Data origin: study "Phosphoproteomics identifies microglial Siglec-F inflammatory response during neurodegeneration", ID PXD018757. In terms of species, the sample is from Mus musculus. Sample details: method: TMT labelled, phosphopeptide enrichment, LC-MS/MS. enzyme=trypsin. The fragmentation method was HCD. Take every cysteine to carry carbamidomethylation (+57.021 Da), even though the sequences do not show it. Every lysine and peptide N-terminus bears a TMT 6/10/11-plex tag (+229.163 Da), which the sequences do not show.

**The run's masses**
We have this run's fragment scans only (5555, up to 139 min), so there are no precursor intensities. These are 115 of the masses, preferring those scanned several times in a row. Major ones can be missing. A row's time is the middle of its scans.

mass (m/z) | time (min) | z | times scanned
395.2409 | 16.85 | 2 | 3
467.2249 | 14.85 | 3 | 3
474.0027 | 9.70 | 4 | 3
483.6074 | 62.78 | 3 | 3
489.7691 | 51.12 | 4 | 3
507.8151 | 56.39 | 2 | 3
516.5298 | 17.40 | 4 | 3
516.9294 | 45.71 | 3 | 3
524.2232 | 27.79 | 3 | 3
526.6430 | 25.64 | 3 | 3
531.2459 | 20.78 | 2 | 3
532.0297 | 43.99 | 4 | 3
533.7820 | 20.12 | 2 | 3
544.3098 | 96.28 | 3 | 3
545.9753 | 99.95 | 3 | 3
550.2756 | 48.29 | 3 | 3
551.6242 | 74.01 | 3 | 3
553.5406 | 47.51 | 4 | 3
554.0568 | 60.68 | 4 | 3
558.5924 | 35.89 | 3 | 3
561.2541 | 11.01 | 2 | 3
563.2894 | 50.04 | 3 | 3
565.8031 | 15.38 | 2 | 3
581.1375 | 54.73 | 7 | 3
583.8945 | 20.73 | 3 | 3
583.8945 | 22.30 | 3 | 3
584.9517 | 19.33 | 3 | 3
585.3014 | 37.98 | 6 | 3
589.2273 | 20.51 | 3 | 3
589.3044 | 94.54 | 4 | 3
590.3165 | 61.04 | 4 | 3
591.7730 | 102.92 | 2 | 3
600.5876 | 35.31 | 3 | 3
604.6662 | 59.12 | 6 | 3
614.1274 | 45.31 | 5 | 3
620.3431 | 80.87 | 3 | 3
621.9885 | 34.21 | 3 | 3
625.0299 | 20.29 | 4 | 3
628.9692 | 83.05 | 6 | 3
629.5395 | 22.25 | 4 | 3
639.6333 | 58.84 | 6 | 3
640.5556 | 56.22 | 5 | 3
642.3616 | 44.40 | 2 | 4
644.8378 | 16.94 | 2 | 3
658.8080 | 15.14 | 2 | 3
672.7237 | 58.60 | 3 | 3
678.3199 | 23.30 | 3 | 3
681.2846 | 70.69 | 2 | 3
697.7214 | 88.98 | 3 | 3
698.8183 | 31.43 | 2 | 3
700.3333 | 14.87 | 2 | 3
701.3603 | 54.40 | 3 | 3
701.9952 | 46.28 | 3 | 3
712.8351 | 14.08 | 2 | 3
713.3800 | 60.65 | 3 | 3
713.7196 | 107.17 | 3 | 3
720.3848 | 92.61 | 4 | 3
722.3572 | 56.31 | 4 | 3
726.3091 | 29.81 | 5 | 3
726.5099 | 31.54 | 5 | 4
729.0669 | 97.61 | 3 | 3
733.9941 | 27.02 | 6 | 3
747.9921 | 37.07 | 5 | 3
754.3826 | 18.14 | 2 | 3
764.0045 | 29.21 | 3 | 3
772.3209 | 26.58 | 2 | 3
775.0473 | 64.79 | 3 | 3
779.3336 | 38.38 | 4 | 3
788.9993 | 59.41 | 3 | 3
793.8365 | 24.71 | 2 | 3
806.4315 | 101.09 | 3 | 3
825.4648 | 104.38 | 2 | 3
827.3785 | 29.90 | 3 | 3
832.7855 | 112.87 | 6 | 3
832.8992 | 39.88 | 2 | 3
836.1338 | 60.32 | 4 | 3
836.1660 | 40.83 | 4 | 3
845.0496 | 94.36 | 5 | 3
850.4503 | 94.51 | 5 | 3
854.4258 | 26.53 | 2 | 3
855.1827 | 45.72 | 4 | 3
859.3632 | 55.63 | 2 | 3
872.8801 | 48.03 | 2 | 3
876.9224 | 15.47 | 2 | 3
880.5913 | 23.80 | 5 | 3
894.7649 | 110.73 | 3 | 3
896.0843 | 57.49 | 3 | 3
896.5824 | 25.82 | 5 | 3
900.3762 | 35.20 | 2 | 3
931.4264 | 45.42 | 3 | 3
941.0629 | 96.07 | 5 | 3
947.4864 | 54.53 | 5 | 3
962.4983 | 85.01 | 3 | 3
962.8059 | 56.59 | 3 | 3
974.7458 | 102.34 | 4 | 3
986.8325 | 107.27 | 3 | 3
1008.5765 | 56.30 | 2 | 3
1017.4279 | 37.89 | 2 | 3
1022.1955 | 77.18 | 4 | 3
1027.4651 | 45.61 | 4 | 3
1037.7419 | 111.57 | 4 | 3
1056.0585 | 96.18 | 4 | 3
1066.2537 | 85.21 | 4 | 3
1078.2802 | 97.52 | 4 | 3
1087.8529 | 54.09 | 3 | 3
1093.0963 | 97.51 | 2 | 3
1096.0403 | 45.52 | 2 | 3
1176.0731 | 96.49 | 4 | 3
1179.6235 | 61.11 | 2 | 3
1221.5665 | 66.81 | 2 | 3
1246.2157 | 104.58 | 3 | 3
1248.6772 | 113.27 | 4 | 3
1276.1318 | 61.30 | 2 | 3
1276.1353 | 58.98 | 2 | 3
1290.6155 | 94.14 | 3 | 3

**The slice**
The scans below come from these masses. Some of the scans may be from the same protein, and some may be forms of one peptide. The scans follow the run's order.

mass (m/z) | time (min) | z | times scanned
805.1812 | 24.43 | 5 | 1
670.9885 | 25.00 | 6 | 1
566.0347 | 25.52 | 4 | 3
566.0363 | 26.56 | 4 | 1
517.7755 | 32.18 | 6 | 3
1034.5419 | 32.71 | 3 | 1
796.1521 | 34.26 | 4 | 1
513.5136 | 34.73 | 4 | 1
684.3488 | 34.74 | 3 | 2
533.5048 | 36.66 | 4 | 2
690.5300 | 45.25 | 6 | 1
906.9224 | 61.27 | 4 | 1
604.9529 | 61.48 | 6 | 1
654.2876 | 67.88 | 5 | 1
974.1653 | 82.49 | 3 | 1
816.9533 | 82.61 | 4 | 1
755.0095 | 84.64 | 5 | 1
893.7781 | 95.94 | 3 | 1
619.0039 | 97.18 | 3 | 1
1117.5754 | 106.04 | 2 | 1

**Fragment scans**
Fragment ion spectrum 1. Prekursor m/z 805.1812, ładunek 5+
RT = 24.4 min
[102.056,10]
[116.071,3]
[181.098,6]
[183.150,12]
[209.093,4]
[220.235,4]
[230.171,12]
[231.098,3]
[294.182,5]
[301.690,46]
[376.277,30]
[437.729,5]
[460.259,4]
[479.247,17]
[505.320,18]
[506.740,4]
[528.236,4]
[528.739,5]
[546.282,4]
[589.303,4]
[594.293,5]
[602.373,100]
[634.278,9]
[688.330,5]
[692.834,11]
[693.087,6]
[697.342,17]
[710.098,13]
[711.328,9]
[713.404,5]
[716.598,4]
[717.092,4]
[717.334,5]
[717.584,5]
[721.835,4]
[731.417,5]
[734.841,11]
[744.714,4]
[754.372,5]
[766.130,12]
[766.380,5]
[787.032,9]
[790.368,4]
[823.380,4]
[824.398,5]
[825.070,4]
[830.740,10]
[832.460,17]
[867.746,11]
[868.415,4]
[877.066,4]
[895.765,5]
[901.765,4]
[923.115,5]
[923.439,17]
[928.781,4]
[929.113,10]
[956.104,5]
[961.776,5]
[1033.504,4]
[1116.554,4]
Putative IDs:
1) TEEERT[+79.9663]PN[+0.9840]HDGGKHT[+79.9663]EPNETTPLTEPEK 75%
2) TEEERT[+79.9663]PNHDGGKHTEPNETT[+79.9663]PLTEPEK via the M+1 peak 5%
Annotated peaks (best match):
- 102.056: immonium E
- 230.171: whole tag
- 231.098: internal ET
- 301.690: y3++
- 376.277: y1
- 437.729: b5++
- 460.259: b2
- 479.247: b6-H3PO4++
- 505.320: y2
- 528.236: b6++
- 528.739: b6++ 13C
- 589.303: b3
- 602.373: y3
- 634.278: b8++
- 711.328: b10-H3PO4++
- 713.404: y4-H2O
- 731.417: y4
- 832.460: y5

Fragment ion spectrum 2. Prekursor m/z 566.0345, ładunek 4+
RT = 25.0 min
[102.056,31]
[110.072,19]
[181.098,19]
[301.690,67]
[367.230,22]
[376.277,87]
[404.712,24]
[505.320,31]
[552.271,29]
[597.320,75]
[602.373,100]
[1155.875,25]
Putative IDs:
1) HTEPNETT[+79.9663]PLTEPEK 65%
2) HTEPNET[+79.9663]TPLTEPEK 20%
3) HTEPNETTPLT[+79.9663]EPEK 5%
The site of the modification is ambiguous.
Annotated peaks (best match):
- 102.056: immonium E
- 110.072: immonium H
- 301.690: y3++
- 367.230: b1
- 376.277: y1
- 404.712: b5++
- 505.320: y2
- 597.320: b3
- 602.373: y3

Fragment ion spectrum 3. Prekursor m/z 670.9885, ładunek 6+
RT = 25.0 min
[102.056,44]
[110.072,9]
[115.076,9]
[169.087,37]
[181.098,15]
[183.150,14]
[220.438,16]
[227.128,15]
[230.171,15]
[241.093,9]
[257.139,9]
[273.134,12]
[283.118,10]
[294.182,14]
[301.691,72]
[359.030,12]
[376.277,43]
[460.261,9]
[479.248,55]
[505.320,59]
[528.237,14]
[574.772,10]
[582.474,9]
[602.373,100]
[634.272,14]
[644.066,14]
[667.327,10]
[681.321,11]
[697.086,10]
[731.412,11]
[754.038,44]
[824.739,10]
Putative IDs:
1) TEEERT[+79.9663]PNHDGGKHTEPNETT[+79.9663]PLTEPEK 30%
2) TEEERT[+79.9663]PNHDGGKHT[+79.9663]EPNETTPLTEPEK 10%
3) TEEERT[+79.9663]PNHDGGKHTEPNETTPLT[+79.9663]EPEK 10%
4) TEEERT[+79.9663]PNHDGGKHTEPNET[+79.9663]TPLTEPEK 5%
The site of the modification is ambiguous.
Annotated peaks (best match):
- 102.056: immonium E
- 110.072: immonium H
- 230.171: whole tag
- 301.691: y3++
- 376.277: y1
- 460.261: b2
- 479.248: b6-H3PO4++
- 505.320: y2
- 528.237: b6++
- 602.373: y3
- 667.327: internal PLTEPE
- 731.412: y4

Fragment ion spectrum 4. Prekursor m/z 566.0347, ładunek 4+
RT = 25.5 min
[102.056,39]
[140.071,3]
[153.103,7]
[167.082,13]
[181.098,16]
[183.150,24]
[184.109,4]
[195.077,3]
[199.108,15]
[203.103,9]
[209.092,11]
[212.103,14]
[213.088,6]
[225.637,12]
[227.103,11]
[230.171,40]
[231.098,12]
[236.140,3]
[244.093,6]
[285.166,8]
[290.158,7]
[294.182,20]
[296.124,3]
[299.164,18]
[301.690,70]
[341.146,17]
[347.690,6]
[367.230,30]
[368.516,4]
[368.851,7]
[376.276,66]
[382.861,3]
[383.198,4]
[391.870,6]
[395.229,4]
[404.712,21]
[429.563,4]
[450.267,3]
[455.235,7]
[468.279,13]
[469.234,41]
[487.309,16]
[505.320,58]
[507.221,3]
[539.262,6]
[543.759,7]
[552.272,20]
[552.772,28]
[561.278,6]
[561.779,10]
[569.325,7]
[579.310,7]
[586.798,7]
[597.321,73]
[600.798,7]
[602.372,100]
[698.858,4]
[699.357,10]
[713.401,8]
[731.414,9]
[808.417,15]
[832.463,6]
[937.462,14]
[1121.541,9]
Putative IDs:
1) HTEPNETT[+79.9663]PLTEPEK 70%
2) HTEPNET[+79.9663]TPLTEPEK 25%
The site of the modification is ambiguous.
Annotated peaks (best match):
- 102.056: immonium E
- 184.109: internal PN-CO
- 199.108: internal EP-CO
- 203.103: internal TE-CO
- 209.092: internal EP-H2O
- 212.103: internal PN
- 213.088: internal TE-H2O
- 225.637: b2-H2O++
- 227.103: internal EP
- 230.171: whole tag
- 231.098: internal TE
- 244.093: internal NE
- 290.158: b3-H2O++
- 299.164: b3++
- 301.690: y3++
- 341.146: internal EPN
- 347.690: b4++
- 367.230: b1
- 376.276: y1
- 404.712: b5++
- 450.267: b2-H2O
- 468.279: b2
- 469.234: b6++
- 487.309: y2-H2O
- 505.320: y2
- 561.278: b8-H3PO4++
- 561.779: precursor-NH3++++
- 569.325: a3
- 579.310: b3-H2O
- 597.321: b3
- 602.372: y3
- 713.401: y4-H2O
- 731.414: y4
- 808.417: b5
- 832.463: y5
- 937.462: b6
- 1121.541: b8-H3PO4

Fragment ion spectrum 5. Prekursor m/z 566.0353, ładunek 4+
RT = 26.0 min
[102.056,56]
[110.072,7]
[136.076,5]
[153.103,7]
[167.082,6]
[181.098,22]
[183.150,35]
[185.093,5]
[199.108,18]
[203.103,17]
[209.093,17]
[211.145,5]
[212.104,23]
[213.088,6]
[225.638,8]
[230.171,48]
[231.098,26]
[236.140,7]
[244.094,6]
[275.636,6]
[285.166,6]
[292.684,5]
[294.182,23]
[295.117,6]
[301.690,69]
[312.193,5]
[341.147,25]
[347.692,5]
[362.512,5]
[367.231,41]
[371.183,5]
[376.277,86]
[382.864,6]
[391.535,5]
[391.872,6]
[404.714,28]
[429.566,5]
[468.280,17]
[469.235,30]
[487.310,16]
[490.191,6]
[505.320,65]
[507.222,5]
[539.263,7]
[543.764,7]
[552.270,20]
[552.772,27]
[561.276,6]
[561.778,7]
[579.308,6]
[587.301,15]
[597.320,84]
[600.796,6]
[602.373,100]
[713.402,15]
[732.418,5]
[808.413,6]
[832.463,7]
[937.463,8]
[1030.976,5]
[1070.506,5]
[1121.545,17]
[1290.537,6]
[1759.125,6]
Putative IDs:
1) HTEPNETT[+79.9663]PLTEPEK 60%
2) HTEPNET[+79.9663]TPLTEPEK 35%
The site of the modification is ambiguous.
Annotated peaks (best match):
- 102.056: immonium E
- 110.072: immonium H
- 183.150: internal PL-CO
- 203.103: internal TE-CO
- 211.145: internal PL
- 212.104: internal PN
- 213.088: internal TE-H2O
- 225.638: b2-H2O++
- 230.171: whole tag
- 231.098: internal TE
- 244.094: internal NE
- 292.684: y3-H2O++
- 294.182: internal PLT-H2O
- 301.690: y3++
- 312.193: internal PLT
- 341.147: internal EPN
- 347.692: b4++
- 367.231: b1
- 376.277: y1
- 404.714: b5++
- 468.280: b2
- 469.235: b6++
- 487.310: y2-H2O
- 505.320: y2
- 561.276: b8-H3PO4++
- 561.778: precursor-NH3++++
- 579.308: b3-H2O
- 597.320: b3
- 602.373: y3
- 713.402: y4-H2O
- 808.413: b5
- 832.463: y5
- 937.463: b6
- 1121.545: b8-H3PO4

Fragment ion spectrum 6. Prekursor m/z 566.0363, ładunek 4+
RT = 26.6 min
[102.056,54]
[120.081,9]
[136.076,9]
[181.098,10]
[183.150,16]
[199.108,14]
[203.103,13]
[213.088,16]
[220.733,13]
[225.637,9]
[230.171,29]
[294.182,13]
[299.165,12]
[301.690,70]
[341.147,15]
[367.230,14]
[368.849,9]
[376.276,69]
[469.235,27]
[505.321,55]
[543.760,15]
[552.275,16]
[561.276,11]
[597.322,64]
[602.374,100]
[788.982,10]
Putative IDs:
1) HTEPNETT[+79.9663]PLTEPEK 70%
2) HTEPNET[+79.9663]TPLTEPEK 25%
The site of the modification is ambiguous.
Annotated peaks (best match):
- 102.056: immonium E
- 225.637: b2-H2O++
- 230.171: whole tag
- 299.165: b3++
- 301.690: y3++
- 341.147: internal EPN
- 367.230: b1
- 376.276: y1
- 469.235: b6++
- 505.321: y2
- 561.276: b8-H3PO4++
- 597.322: b3
- 602.374: y3

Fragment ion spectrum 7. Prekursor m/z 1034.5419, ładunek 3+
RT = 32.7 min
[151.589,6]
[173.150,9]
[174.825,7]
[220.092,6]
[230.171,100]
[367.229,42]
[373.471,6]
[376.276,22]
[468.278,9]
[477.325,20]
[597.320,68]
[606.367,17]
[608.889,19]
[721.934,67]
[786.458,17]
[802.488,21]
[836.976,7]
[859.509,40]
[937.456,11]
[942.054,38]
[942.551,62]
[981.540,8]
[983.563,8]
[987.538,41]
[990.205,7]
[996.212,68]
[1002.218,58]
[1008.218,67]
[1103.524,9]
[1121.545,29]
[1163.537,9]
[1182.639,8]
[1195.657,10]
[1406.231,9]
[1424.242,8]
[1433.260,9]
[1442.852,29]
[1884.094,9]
Putative IDs:
1) HTEPNETT[+79.9663]PLTEPEKGPVETK 95%
Annotated peaks:
- 230.171: whole tag
- 367.229: b1
- 376.276: y1
- 468.278: b2
- 477.325: y2
- 597.320: b3
- 606.367: y3
- 608.889: y7++
- 721.934: y9++
- 786.458: y10++
- 802.488: y5
- 836.976: y11++
- 859.509: y6
- 937.456: b6
- 942.054: y13++
- 942.551: y13++ 13C
- 983.563: y14-H3PO4++
- 1121.545: b8-H3PO4
- 1442.852: y9

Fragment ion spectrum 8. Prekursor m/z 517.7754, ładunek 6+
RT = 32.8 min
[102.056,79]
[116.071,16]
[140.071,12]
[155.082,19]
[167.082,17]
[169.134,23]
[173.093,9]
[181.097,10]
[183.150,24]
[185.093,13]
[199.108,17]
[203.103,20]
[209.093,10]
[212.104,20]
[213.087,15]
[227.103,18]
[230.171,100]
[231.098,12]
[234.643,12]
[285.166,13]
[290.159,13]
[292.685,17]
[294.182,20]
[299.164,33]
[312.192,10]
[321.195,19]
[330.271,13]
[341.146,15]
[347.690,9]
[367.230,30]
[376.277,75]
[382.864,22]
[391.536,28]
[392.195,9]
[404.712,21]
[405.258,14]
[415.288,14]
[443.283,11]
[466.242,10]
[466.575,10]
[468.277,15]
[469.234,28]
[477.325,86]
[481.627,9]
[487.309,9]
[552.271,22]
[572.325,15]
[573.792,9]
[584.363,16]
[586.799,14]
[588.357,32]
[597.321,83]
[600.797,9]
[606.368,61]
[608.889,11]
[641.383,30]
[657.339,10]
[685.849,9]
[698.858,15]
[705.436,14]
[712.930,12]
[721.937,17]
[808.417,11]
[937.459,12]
The same neutral mass as scan 7, at another charge and at about the same time. Shared peaks include scan 7's b2, b3, b6, y1, y2, y3, y7++ and y9++.
Putative IDs:
1) HTEPNETT[+79.9663]PLTEPEKGPVETK 75%
2) HTEPNET[+79.9663]TPLTEPEKGPVETK 15%
3) HTEPNETTPLT[+79.9663]EPEKGPVETK 5%
The site of the modification is ambiguous.
Annotated peaks (best match):
- 102.056: immonium E
- 155.082: internal GP
- 199.108: internal EP-CO
- 203.103: internal TE-CO
- 209.093: internal EP-H2O
- 212.104: internal PN
- 213.087: internal TE-H2O
- 227.103: internal EP
- 230.171: whole tag
- 231.098: internal TE
- 234.643: b2++
- 290.159: b3-H2O++
- 294.182: internal PLT-H2O
- 299.164: b3++
- 312.192: internal PLT
- 341.146: internal EPN
- 347.690: b4++
- 367.230: b1
- 376.277: y1
- 404.712: b5++
- 415.288: internal KG
- 468.277: b2
- 469.234: b6++
- 477.325: y2
- 481.627: y9+++
- 487.309: internal EK
- 584.363: internal PEK
- 588.357: y3-H2O
- 597.321: b3
- 606.368: y3
- 608.889: y7++
- 641.383: internal PEKG
- 705.436: y4
- 712.930: y9-H2O++
- 721.937: y9++
- 808.417: b5
- 937.459: b6

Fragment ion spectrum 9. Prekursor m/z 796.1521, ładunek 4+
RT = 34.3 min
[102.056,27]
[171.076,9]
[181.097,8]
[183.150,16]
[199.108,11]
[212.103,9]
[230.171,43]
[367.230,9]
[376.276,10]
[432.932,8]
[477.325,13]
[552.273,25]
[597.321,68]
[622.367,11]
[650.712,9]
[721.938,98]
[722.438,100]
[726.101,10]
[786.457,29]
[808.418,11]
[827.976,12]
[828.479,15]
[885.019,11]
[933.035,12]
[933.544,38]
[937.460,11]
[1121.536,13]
Relative to scan 7, this peptide measures about 79.98 Da heavier. The peaks in common include that scan's b1, b3, b6, y1, y2, y9++ and y10++.
Putative IDs:
1) HTEPNETT[+79.9663]PLT[+79.9663]EPEKGPVETK 75%
2) HTEPNET[+79.9663]TPLT[+79.9663]EPEKGPVETK 20%
The site of the modification is ambiguous.
Annotated peaks (best match):
- 102.056: immonium E
- 212.103: internal PN
- 230.171: whole tag
- 367.230: b1
- 376.276: y1
- 477.325: y2
- 597.321: b3
- 721.938: y9++
- 722.438: y9++ 13C
- 786.457: y10++
- 808.418: b5
- 827.976: y11-H3PO4++
- 828.479: y11-H3PO4++ 13C
- 937.460: b6
- 1121.536: b8-H3PO4

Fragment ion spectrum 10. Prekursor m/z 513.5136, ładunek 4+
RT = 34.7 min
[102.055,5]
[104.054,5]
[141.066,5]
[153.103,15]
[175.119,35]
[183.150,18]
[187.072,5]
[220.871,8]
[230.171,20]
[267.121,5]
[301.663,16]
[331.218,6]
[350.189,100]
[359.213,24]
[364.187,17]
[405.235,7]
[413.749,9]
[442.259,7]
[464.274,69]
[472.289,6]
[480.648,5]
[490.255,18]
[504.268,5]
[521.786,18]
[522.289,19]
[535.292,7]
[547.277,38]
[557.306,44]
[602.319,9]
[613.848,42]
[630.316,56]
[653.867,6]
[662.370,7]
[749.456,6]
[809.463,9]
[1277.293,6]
Putative IDs:
1) EMGT[+79.9663]PLADTPTRPVTR 99%
Annotated peaks:
- 102.055: immonium E
- 104.054: immonium M
- 175.119: y1
- 187.072: internal AD
- 230.171: whole tag
- 331.218: a1
- 359.213: b1
- 405.235: y7-NH3++
- 413.749: y7++
- 464.274: y8++
- 472.289: y4
- 490.255: b2
- 521.786: y9++
- 522.289: y9++ 13C
- 547.277: b3
- 557.306: y10++
- 613.848: y11++
- 630.316: b4-H3PO4
- 653.867: y12-NH3++
- 662.370: y12++
- 809.463: y7-NH3

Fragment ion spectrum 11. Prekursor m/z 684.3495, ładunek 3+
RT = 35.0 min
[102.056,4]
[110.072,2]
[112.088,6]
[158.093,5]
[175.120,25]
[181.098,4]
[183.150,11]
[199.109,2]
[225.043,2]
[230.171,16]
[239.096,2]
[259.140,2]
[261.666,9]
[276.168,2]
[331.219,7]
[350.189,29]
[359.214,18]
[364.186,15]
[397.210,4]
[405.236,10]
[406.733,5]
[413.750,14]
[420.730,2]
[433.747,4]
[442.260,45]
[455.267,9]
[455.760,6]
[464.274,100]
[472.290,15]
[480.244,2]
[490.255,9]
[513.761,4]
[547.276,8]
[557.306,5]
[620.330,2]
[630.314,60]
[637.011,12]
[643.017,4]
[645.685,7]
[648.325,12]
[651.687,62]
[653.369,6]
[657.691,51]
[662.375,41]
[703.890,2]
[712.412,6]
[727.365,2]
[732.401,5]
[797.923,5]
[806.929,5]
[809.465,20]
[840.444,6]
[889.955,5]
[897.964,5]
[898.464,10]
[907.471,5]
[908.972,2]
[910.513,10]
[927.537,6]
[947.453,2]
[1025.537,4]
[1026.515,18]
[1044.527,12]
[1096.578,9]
The same neutral mass as scan 10, at another charge and at about the same time. The peaks in common include that scan's b2, b3, y1, y4, y7++, y8++, y10++ and y12++.
Putative IDs:
1) EMGT[+79.9663]PLADTPTRPVTR 99%
Annotated peaks:
- 102.056: immonium E
- 112.088: immonium R-NH3
- 158.093: y1-NH3
- 175.120: y1
- 181.098: internal TP-H2O
- 199.109: internal TP
- 230.171: whole tag
- 259.140: y2-NH3
- 276.168: y2
- 331.219: a1
- 359.214: b1
- 397.210: internal PLAD
- 405.236: y7-NH3++
- 413.750: y7++
- 455.267: y4-NH3
- 455.760: y8-NH3++
- 464.274: y8++
- 472.290: y4
- 490.255: b2
- 547.276: b3
- 557.306: y10++
- 630.314: b4-H3PO4
- 651.687: precursor-H3PO4+++
- 653.369: y12-H2O++
- 662.375: y12++
- 703.890: y13-H3PO4++
- 712.412: y6-NH3
- 727.365: b5-H3PO4
- 732.401: y14-H3PO4++
- 797.923: y15-H3PO4++
- 809.465: y7-NH3
- 840.444: b6-H3PO4
- 910.513: y8-NH3
- 927.537: y8
- 1025.537: y9-NH3
- 1026.515: b8-H3PO4
- 1096.578: y10-NH3

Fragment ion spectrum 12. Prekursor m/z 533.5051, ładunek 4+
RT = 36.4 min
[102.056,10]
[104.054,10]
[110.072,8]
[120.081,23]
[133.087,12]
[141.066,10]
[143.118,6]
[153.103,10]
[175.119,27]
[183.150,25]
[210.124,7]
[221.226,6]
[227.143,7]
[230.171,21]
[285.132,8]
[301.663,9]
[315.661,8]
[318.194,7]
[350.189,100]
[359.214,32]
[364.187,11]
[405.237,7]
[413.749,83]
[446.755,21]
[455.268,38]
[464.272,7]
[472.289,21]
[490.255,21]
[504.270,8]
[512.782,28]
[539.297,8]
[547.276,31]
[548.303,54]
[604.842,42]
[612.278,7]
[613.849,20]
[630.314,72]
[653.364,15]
Relative to scan 11, this peptide measures about 79.96 Da heavier. Recurring here: that scan's b1, b2, b3, y1, y4 and y7++.
Putative IDs:
1) EMGT[+79.9663]PLADT[+79.9663]PTRPVTR 98%
Annotated peaks:
- 102.056: immonium E
- 104.054: immonium M
- 175.119: y1
- 230.171: whole tag
- 359.214: b1
- 405.237: y7-NH3++
- 413.749: y7++
- 472.289: y4
- 490.255: b2
- 512.782: y9-H3PO4++
- 547.276: b3
- 548.303: y10-H3PO4++
- 604.842: y11-H3PO4++
- 630.314: b4-H3PO4
- 653.364: y12-H3PO4++

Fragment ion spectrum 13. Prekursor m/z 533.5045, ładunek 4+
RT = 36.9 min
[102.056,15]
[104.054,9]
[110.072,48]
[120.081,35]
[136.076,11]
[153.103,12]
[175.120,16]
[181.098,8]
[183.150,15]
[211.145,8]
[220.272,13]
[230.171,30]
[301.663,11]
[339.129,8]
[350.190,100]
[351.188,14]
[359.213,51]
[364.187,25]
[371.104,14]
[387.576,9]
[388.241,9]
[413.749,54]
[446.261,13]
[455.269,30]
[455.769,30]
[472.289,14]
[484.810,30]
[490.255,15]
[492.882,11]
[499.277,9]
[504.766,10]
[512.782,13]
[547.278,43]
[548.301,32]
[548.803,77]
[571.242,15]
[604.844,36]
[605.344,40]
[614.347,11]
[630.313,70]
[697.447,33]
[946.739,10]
The same precursor as scan 12. Shared peaks include scan 12's b1, b2, b3, y1, y4 and y7++.
Putative IDs:
1) EMGT[+79.9663]PLADT[+79.9663]PTRPVTR 99%
Annotated peaks:
- 102.056: immonium E
- 104.054: immonium M
- 175.120: y1
- 230.171: whole tag
- 359.213: b1
- 413.749: y7++
- 472.289: y4
- 490.255: b2
- 512.782: y9-H3PO4++
- 547.278: b3
- 548.301: y10-H3PO4++
- 604.844: y11-H3PO4++
- 605.344: y11-H3PO4++ 13C
- 630.313: b4-H3PO4

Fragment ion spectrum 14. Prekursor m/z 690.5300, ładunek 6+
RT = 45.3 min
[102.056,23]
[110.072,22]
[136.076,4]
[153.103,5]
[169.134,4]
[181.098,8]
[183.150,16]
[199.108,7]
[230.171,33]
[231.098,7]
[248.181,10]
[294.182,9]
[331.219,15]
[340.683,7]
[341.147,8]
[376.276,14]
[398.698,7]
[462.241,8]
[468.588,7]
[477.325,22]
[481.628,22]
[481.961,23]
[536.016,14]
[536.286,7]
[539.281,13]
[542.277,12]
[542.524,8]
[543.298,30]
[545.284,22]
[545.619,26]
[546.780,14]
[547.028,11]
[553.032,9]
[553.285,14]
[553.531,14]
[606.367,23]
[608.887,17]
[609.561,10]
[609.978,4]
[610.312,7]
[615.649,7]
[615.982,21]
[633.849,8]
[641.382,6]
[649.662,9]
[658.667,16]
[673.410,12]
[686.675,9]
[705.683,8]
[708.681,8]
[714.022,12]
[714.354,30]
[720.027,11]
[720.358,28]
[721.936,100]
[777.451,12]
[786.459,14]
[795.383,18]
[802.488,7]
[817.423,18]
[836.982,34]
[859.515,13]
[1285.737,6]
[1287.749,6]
Against scan 7, this peptide measures about 1036.53 Da heavier. Recurring here: scan 7's y2, y3, y5, y6, y7++, y9++, y10++ and y11++.
Putative IDs:
1) TPN[+0.9840]HDGGKHT[+79.9663]EPNETTPLTEPEKGPVETK 90%
Annotated peaks:
- 102.056: immonium E
- 110.072: immonium H
- 181.098: internal TP-H2O
- 199.108: internal TP
- 230.171: whole tag
- 231.098: internal ET
- 331.219: b1
- 340.683: b4++
- 341.147: internal EPN
- 376.276: y1
- 468.588: b9+++
- 477.325: y2
- 481.628: y9+++
- 481.961: y9+++ 13C
- 543.298: b3
- 606.367: y3
- 608.887: y7++
- 633.849: b8++
- 641.382: internal PEKG
- 673.410: y8++
- 721.936: y9++
- 777.451: y10-H2O++
- 786.459: y10++
- 795.383: b5
- 802.488: y5
- 836.982: y11++
- 859.515: y6

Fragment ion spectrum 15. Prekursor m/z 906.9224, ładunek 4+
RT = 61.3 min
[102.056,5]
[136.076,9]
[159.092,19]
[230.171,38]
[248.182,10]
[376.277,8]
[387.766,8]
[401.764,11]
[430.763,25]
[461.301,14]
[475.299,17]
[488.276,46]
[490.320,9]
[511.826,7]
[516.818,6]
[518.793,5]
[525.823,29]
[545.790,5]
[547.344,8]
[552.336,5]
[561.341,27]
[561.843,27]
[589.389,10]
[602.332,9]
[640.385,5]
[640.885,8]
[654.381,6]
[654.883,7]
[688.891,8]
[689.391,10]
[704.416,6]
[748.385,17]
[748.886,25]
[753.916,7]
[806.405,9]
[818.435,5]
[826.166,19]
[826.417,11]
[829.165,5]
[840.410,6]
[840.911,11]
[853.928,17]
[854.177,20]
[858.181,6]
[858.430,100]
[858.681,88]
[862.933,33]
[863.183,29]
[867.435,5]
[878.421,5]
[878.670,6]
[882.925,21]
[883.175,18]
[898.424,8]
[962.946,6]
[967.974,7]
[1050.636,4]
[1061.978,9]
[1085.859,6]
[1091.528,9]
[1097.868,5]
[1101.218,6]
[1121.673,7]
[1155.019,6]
Putative IDs:
1) KNTFTAWS[+79.9663]EEDS[+79.9663]DYEIDDRDVNK 98%
Annotated peaks:
- 102.056: immonium E
- 136.076: immonium Y
- 159.092: immonium W
- 230.171: whole tag
- 376.277: y1
- 401.764: b3++
- 430.763: y5++
- 475.299: b4++
- 488.276: y6++
- 490.320: y2
- 516.818: b5-H2O++
- 525.823: b5++
- 545.790: y7++
- 552.336: b6-H2O++
- 561.341: b6++
- 561.843: b6++ 13C
- 589.389: y3
- 602.332: y8++
- 654.381: b7++
- 654.883: b7++ 13C
- 688.891: b8-H3PO4++
- 689.391: b8-H3PO4++ 13C
- 704.416: y4
- 748.385: y10++
- 748.886: y10++ 13C
- 840.410: y12-H3PO4++
- 840.911: y12-H3PO4++ 13C
- 1050.636: b5
- 1121.673: b6

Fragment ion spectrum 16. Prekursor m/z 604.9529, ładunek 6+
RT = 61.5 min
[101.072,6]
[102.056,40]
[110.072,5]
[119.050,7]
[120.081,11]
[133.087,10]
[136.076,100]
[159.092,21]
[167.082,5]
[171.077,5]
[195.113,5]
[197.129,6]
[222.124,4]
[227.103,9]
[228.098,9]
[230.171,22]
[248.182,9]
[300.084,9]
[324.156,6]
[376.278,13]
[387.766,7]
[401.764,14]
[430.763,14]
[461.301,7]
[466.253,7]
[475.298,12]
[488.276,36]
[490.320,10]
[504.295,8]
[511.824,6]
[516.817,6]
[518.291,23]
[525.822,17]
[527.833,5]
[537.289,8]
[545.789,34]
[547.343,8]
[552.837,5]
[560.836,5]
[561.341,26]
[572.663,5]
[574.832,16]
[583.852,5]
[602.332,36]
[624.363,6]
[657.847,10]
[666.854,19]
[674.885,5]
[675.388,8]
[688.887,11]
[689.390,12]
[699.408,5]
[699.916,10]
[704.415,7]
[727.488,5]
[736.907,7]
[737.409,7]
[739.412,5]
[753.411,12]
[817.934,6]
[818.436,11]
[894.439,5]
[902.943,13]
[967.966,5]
Same neutral mass as scan 15, at another charge and at about the same time. Shared peaks include scan 15's b6++, y1, y2, y4, y5++, y6++, y7++ and y8++.
Putative IDs:
1) KNTFTAWS[+79.9663]EEDS[+79.9663]DYEIDDRDVNK 50%
2) KNTFTAWS[+79.9663]EEDSDY[+79.9663]EIDDRDVNK 45%
The site of the modification is ambiguous.
Annotated peaks (best match):
- 102.056: immonium E
- 120.081: immonium F
- 136.076: immonium Y
- 159.092: immonium W
- 230.171: whole tag
- 376.278: y1
- 401.764: b3++
- 430.763: y5++
- 475.298: b4++
- 488.276: y6++
- 490.320: y2
- 516.817: b5-H2O++
- 525.822: b5++
- 545.789: y7++
- 561.341: b6++
- 602.332: y8++
- 657.847: y9-H2O++
- 666.854: y9++
- 688.887: b8-H3PO4++
- 689.390: b8-H3PO4++ 13C
- 704.415: y4
- 753.411: b9-H3PO4++
- 817.934: b10-H3PO4++
- 818.436: b10-H3PO4++ 13C

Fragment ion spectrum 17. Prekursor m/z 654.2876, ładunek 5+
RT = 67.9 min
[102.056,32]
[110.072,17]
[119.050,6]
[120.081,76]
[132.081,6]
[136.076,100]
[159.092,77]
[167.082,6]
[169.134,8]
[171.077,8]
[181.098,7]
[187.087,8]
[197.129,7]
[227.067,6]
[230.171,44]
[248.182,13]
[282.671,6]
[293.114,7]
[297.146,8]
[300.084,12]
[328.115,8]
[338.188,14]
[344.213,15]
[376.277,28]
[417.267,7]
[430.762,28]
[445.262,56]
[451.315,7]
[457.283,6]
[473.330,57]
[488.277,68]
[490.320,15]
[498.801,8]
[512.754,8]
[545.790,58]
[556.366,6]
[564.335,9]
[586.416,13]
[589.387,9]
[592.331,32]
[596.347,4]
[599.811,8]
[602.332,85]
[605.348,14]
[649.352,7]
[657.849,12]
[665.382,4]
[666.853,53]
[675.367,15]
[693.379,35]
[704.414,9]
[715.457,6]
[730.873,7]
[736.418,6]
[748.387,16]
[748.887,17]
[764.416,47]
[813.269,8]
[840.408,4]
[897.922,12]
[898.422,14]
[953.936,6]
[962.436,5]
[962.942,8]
Compared with scan 15, this peptide measures about 357.26 Da lighter. The peaks in common include scan 15's y2, y3, y4, y5++, y6++, y7++, y8++ and y10++. Shifted by that mass: scan 15's b5 to 693.379 (b4 here), b6 to 764.416 (b5 here).
Putative IDs:
1) NTFTAWS[+79.9663]EEDS[+79.9663]DYEIDDRDVNK 99%
Annotated peaks:
- 102.056: immonium E
- 120.081: immonium F
- 136.076: immonium Y
- 159.092: immonium W
- 230.171: whole tag
- 293.114: internal YE
- 344.213: b1
- 376.277: y1
- 417.267: a2
- 430.762: y5++
- 445.262: b2
- 488.277: y6++
- 490.320: y2
- 545.790: y7++
- 564.335: a3
- 589.387: y3
- 592.331: b3
- 602.332: y8++
- 657.849: y9-H2O++
- 665.382: a4
- 666.853: y9++
- 675.367: b4-H2O
- 693.379: b4
- 704.414: y4
- 736.418: a5
- 748.387: y10++
- 748.887: y10++ 13C
- 764.416: b5
- 840.408: y12-H3PO4++
- 897.922: y13-H3PO4++
- 898.422: y13-H3PO4++ 13C
- 962.436: y14-H3PO4++
- 962.942: y14-H3PO4++ 13C

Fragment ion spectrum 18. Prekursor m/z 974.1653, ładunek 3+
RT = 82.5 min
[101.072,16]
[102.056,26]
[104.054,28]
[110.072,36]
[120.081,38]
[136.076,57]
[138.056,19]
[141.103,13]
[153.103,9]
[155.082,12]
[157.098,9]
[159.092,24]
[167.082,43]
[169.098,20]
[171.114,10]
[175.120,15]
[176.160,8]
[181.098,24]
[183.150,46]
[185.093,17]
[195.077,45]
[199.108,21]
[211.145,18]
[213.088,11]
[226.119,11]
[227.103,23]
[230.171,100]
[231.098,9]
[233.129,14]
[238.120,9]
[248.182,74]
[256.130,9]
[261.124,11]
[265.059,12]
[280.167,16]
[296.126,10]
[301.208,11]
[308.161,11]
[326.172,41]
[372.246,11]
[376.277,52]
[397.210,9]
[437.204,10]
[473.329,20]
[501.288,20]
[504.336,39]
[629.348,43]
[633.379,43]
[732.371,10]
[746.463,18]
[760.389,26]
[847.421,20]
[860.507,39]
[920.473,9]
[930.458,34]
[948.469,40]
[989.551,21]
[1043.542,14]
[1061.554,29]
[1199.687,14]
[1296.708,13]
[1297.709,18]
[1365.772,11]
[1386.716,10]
Putative IDs:
1) AAEQMSTLPIDAPS[+79.9663]PLENLEQK 99%
Annotated peaks:
- 101.072: immonium Q
- 102.056: immonium E
- 104.054: immonium M
- 230.171: whole tag
- 301.208: b1
- 326.172: internal PID
- 372.246: b2
- 376.277: y1
- 397.210: internal PIDA
- 501.288: b3
- 504.336: y2
- 629.348: b4
- 633.379: y3
- 732.371: y10++
- 746.463: y4
- 760.389: b5
- 847.421: b6
- 860.507: y5
- 920.473: a7
- 948.469: b7
- 989.551: y6
- 1043.542: b8-H2O
- 1061.554: b8
- 1199.687: y8
- 1365.772: y10-H3PO4
- 1386.716: b11

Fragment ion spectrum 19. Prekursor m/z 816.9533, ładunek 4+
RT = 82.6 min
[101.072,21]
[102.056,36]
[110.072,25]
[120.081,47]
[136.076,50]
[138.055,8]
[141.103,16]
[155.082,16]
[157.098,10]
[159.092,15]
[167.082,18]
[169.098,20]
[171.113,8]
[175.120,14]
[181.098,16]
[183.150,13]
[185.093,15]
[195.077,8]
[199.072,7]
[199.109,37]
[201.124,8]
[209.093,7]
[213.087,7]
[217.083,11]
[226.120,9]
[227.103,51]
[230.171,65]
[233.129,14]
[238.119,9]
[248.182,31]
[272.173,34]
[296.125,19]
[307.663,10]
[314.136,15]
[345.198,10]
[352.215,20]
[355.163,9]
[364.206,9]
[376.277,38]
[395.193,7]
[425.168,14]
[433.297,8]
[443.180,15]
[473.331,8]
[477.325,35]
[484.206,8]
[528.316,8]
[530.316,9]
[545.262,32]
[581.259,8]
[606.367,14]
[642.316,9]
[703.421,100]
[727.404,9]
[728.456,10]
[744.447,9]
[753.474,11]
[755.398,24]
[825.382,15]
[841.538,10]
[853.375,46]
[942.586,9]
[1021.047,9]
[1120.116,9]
Putative IDs:
1) DMS[+79.9663]PLPESEVTLGKDVVILPETK 90%
Annotated peaks:
- 102.056: immonium E
- 230.171: whole tag
- 296.125: internal PES-H2O
- 314.136: internal PES
- 345.198: b1
- 352.215: y4++
- 376.277: y1
- 443.180: internal PESE
- 477.325: y2
- 530.316: internal GKD
- 545.262: b3-H3PO4
- 606.367: y3
- 642.316: b4-H3PO4
- 703.421: y4
- 755.398: b5-H3PO4
- 825.382: a5
- 853.375: b5

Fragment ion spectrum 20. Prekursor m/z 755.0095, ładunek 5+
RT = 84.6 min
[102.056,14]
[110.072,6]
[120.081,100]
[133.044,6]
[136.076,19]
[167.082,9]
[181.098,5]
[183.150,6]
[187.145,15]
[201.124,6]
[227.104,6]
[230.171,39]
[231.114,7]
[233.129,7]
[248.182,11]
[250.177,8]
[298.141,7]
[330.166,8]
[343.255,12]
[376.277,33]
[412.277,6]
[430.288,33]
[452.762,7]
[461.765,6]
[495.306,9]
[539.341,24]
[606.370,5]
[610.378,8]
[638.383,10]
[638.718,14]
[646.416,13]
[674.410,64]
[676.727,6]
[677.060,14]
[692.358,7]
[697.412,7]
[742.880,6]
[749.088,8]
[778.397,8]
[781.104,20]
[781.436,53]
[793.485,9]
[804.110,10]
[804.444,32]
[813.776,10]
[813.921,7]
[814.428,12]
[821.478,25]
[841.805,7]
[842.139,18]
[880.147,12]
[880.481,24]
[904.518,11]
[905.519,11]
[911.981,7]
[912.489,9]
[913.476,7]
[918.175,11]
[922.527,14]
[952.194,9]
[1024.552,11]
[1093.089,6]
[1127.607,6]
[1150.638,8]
Putative IDs:
1) LSPFFTLDLS[+79.9663]PTDDKSSKPSSFTEK 70%
2) LSPFFTLDLSPT[+79.9663]DDKSSKPSSFTEK 10%
3) LSPFFTLDLSPTDDKS[+79.9663]SKPSSFTEK 10%
4) LSPFFTLDLSPTDDKSS[+79.9663]KPSSFTEK 5%
The site of the modification is ambiguous.
Annotated peaks (best match):
- 102.056: immonium E
- 120.081: immonium F
- 230.171: whole tag
- 330.166: internal TLD
- 343.255: b1
- 376.277: y1
- 412.277: b2-H2O
- 430.288: b2
- 606.370: y3
- 638.383: y11+++
- 638.718: y11+++ 13C
- 646.416: a4
- 674.410: b4
- 676.727: y12+++
- 781.104: y15+++
- 781.436: y15+++ 13C
- 793.485: a5
- 821.478: b5
- 904.518: b6-H2O
- 905.519: b6-H2O 13C
- 922.527: b6
- 1024.552: y7
- 1150.638: b8

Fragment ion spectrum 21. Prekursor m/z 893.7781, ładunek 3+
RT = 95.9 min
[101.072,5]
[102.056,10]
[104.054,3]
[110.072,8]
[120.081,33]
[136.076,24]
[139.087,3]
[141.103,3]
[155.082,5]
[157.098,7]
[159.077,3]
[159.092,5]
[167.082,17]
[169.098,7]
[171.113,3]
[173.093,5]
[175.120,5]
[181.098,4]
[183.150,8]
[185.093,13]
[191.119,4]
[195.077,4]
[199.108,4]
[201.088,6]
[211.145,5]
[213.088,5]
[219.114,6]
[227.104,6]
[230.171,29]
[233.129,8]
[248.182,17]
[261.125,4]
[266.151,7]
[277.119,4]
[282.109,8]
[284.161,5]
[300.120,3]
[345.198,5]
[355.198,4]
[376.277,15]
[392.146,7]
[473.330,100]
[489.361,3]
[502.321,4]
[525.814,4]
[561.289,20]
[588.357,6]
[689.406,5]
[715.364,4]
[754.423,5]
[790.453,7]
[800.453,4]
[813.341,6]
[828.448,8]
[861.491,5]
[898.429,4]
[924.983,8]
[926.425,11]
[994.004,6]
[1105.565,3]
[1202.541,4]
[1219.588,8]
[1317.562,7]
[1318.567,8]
Putative IDs:
1) DFS[+79.9663]PGLFEDPSVAFATTDPK 99%
Annotated peaks:
- 102.056: immonium E
- 120.081: immonium F
- 155.082: internal PG
- 157.098: internal PS-CO
- 167.082: internal PS-H2O
- 171.113: internal GL
- 173.093: internal AT
- 185.093: internal PS
- 191.119: internal AF-CO
- 213.088: internal DP
- 219.114: internal AF
- 230.171: whole tag
- 266.151: internal PSV-H2O
- 277.119: internal FE
- 282.109: internal DPS-H2O
- 284.161: internal PSV
- 300.120: internal DPS
- 345.198: b1
- 355.198: internal PSVA
- 376.277: y1
- 392.146: internal FED
- 473.330: y2
- 561.289: b3-H3PO4
- 588.357: y3
- 689.406: y4
- 715.364: b5-H3PO4
- 790.453: y5
- 813.341: b5
- 828.448: b6-H3PO4
- 861.491: y6
- 898.429: a6
- 924.983: y15-H2O++
- 926.425: b6
- 1202.541: b8
- 1219.588: b9-H3PO4
- 1317.562: b9
- 1318.567: b9 13C

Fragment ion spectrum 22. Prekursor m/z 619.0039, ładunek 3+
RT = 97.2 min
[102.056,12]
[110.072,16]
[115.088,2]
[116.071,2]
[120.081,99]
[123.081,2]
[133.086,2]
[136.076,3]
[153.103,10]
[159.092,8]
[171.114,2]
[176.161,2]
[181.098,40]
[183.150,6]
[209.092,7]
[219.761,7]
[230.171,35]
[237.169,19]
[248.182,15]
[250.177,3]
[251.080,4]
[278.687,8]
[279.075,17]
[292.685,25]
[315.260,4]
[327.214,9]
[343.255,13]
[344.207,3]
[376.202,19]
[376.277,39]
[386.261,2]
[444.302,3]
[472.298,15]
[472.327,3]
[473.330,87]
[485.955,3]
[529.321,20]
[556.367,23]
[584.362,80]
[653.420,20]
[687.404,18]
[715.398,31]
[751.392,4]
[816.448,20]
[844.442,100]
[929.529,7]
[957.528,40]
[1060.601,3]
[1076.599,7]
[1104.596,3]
Putative IDs:
1) LEGWELFPT[+79.9663]PK 99%
Annotated peaks:
- 102.056: immonium E
- 120.081: immonium F
- 159.092: immonium W
- 230.171: whole tag
- 237.169: y2++
- 251.080: internal PT[+79.9663]-CO
- 278.687: y3-H3PO4++
- 279.075: internal PT[+79.9663]
- 315.260: a1
- 327.214: y4-H3PO4++
- 343.255: b1
- 376.202: y4++
- 376.277: y1
- 444.302: a2
- 472.298: b2
- 473.330: y2
- 529.321: b3
- 556.367: y3-H3PO4
- 653.420: y4-H3PO4
- 687.404: a4
- 715.398: b4
- 751.392: y4
- 816.448: a5
- 844.442: b5
- 929.529: a6
- 957.528: b6
- 1076.599: a7
- 1104.596: b7

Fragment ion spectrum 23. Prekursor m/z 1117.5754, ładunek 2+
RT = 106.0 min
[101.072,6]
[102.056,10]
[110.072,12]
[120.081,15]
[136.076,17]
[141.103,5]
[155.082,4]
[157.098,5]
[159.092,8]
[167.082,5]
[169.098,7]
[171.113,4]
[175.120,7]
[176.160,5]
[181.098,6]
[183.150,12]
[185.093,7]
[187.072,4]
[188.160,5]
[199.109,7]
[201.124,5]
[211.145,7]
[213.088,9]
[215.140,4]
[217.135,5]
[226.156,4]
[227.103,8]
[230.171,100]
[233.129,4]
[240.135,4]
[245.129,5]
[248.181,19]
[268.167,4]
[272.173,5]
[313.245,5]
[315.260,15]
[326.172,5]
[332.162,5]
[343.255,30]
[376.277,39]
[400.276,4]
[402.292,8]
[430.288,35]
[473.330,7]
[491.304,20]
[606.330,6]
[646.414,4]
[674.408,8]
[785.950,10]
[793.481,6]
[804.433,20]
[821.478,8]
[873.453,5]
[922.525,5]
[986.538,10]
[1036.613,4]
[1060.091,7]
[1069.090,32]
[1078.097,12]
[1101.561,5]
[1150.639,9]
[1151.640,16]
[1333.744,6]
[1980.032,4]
Putative IDs:
1) LSPFFTLDLS[+79.9663]PTDDK 99%
Annotated peaks:
- 120.081: immonium F
- 230.171: whole tag
- 315.260: a1
- 332.162: internal SPF
- 343.255: b1
- 376.277: y1
- 402.292: a2
- 430.288: b2
- 491.304: y2
- 606.330: y3
- 646.414: a4
- 674.408: b4
- 793.481: a5
- 804.433: y5
- 821.478: b5
- 873.453: y6-H3PO4
- 922.525: b6
- 986.538: y7-H3PO4
- 1101.561: y8-H3PO4
- 1150.639: b8

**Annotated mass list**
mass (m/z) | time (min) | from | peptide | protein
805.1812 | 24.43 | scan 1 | TEEERT[+79.9663]PN[+0.9840]HDGGKHT[+79.9663]EPNETTPLTEPEK (uncertain) | Ncam1, if the peptide is right
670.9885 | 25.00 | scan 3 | TEEERT[+79.9663]PNHDGGKHTEPNETT[+79.9663]PLTEPEK (only a guess) | Ncam1, if the peptide is right
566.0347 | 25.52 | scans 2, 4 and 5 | HTEPNETT[+79.9663]PLTEPEK (site uncertain) | Ncam1
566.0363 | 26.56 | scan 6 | HTEPNETT[+79.9663]PLTEPEK (site uncertain) | Ncam1
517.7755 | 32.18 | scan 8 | HTEPNETT[+79.9663]PLTEPEKGPVETK (site uncertain) | Ncam1
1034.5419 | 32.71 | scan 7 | HTEPNETT[+79.9663]PLTEPEKGPVETK | Ncam1
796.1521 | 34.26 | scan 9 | HTEPNETT[+79.9663]PLT[+79.9663]EPEKGPVETK (site uncertain) | Ncam1
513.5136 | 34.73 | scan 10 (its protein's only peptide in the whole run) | EMGT[+79.9663]PLADTPTRPVTR | Dpysl5 (rests on one peptide)
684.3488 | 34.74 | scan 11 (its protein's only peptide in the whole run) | EMGT[+79.9663]PLADTPTRPVTR | Dpysl5 (rests on one peptide)
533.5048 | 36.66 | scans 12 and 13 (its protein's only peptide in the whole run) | EMGT[+79.9663]PLADT[+79.9663]PTRPVTR | Dpysl5 (rests on one peptide)
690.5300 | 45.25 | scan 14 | TPN[+0.9840]HDGGKHT[+79.9663]EPNETTPLTEPEKGPVETK | Ncam1
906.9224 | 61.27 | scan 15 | KNTFTAWS[+79.9663]EEDS[+79.9663]DYEIDDRDVNK | Larp1
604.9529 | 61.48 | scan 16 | KNTFTAWS[+79.9663]EEDS[+79.9663]DYEIDDRDVNK (site uncertain) | Larp1
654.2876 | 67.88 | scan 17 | NTFTAWS[+79.9663]EEDS[+79.9663]DYEIDDRDVNK | Larp1
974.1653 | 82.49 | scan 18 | AAEQMSTLPIDAPS[+79.9663]PLENLEQK | Map4
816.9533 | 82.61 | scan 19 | DMS[+79.9663]PLPESEVTLGKDVVILPETK | Map4
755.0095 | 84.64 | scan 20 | LSPFFTLDLS[+79.9663]PTDDKSSKPSSFTEK (site uncertain) | Arhgap32
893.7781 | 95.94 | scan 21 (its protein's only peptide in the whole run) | DFS[+79.9663]PGLFEDPSVAFATTDPK | Rai1 (rests on one peptide)
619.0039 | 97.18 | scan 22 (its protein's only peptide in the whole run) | LEGWELFPT[+79.9663]PK | Ndufa11 (rests on one peptide)
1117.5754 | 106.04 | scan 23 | LSPFFTLDLS[+79.9663]PTDDK | Arhgap32

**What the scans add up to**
- Scans 2, 4, 5, 6, 7, 8, 9 and 14: 3 peptides of Isoform 2 of Neural cell adhesion molecule 1 (Ncam1, P13595-2). These scans cover residues 788-816 of its 848 residues. Scans 1 and 3 may belong here too.
- Scans 15, 16 and 17: 2 peptides of La-related protein 1 (Larp1, Q6ZQ58). These scans cover residues 597-619 of its 1072 residues.
- Scans 18 and 19: 2 peptides of Microtubule-associated protein 4 (Map4, P27546). These scans cover residues 473-495 and 604-625 of its 1125 residues.
- Scans 20 and 23: 2 peptides of Rho GTPase-activating protein 32 (Arhgap32, Q811P8). These scans cover residues 862-886 of its 2089 residues.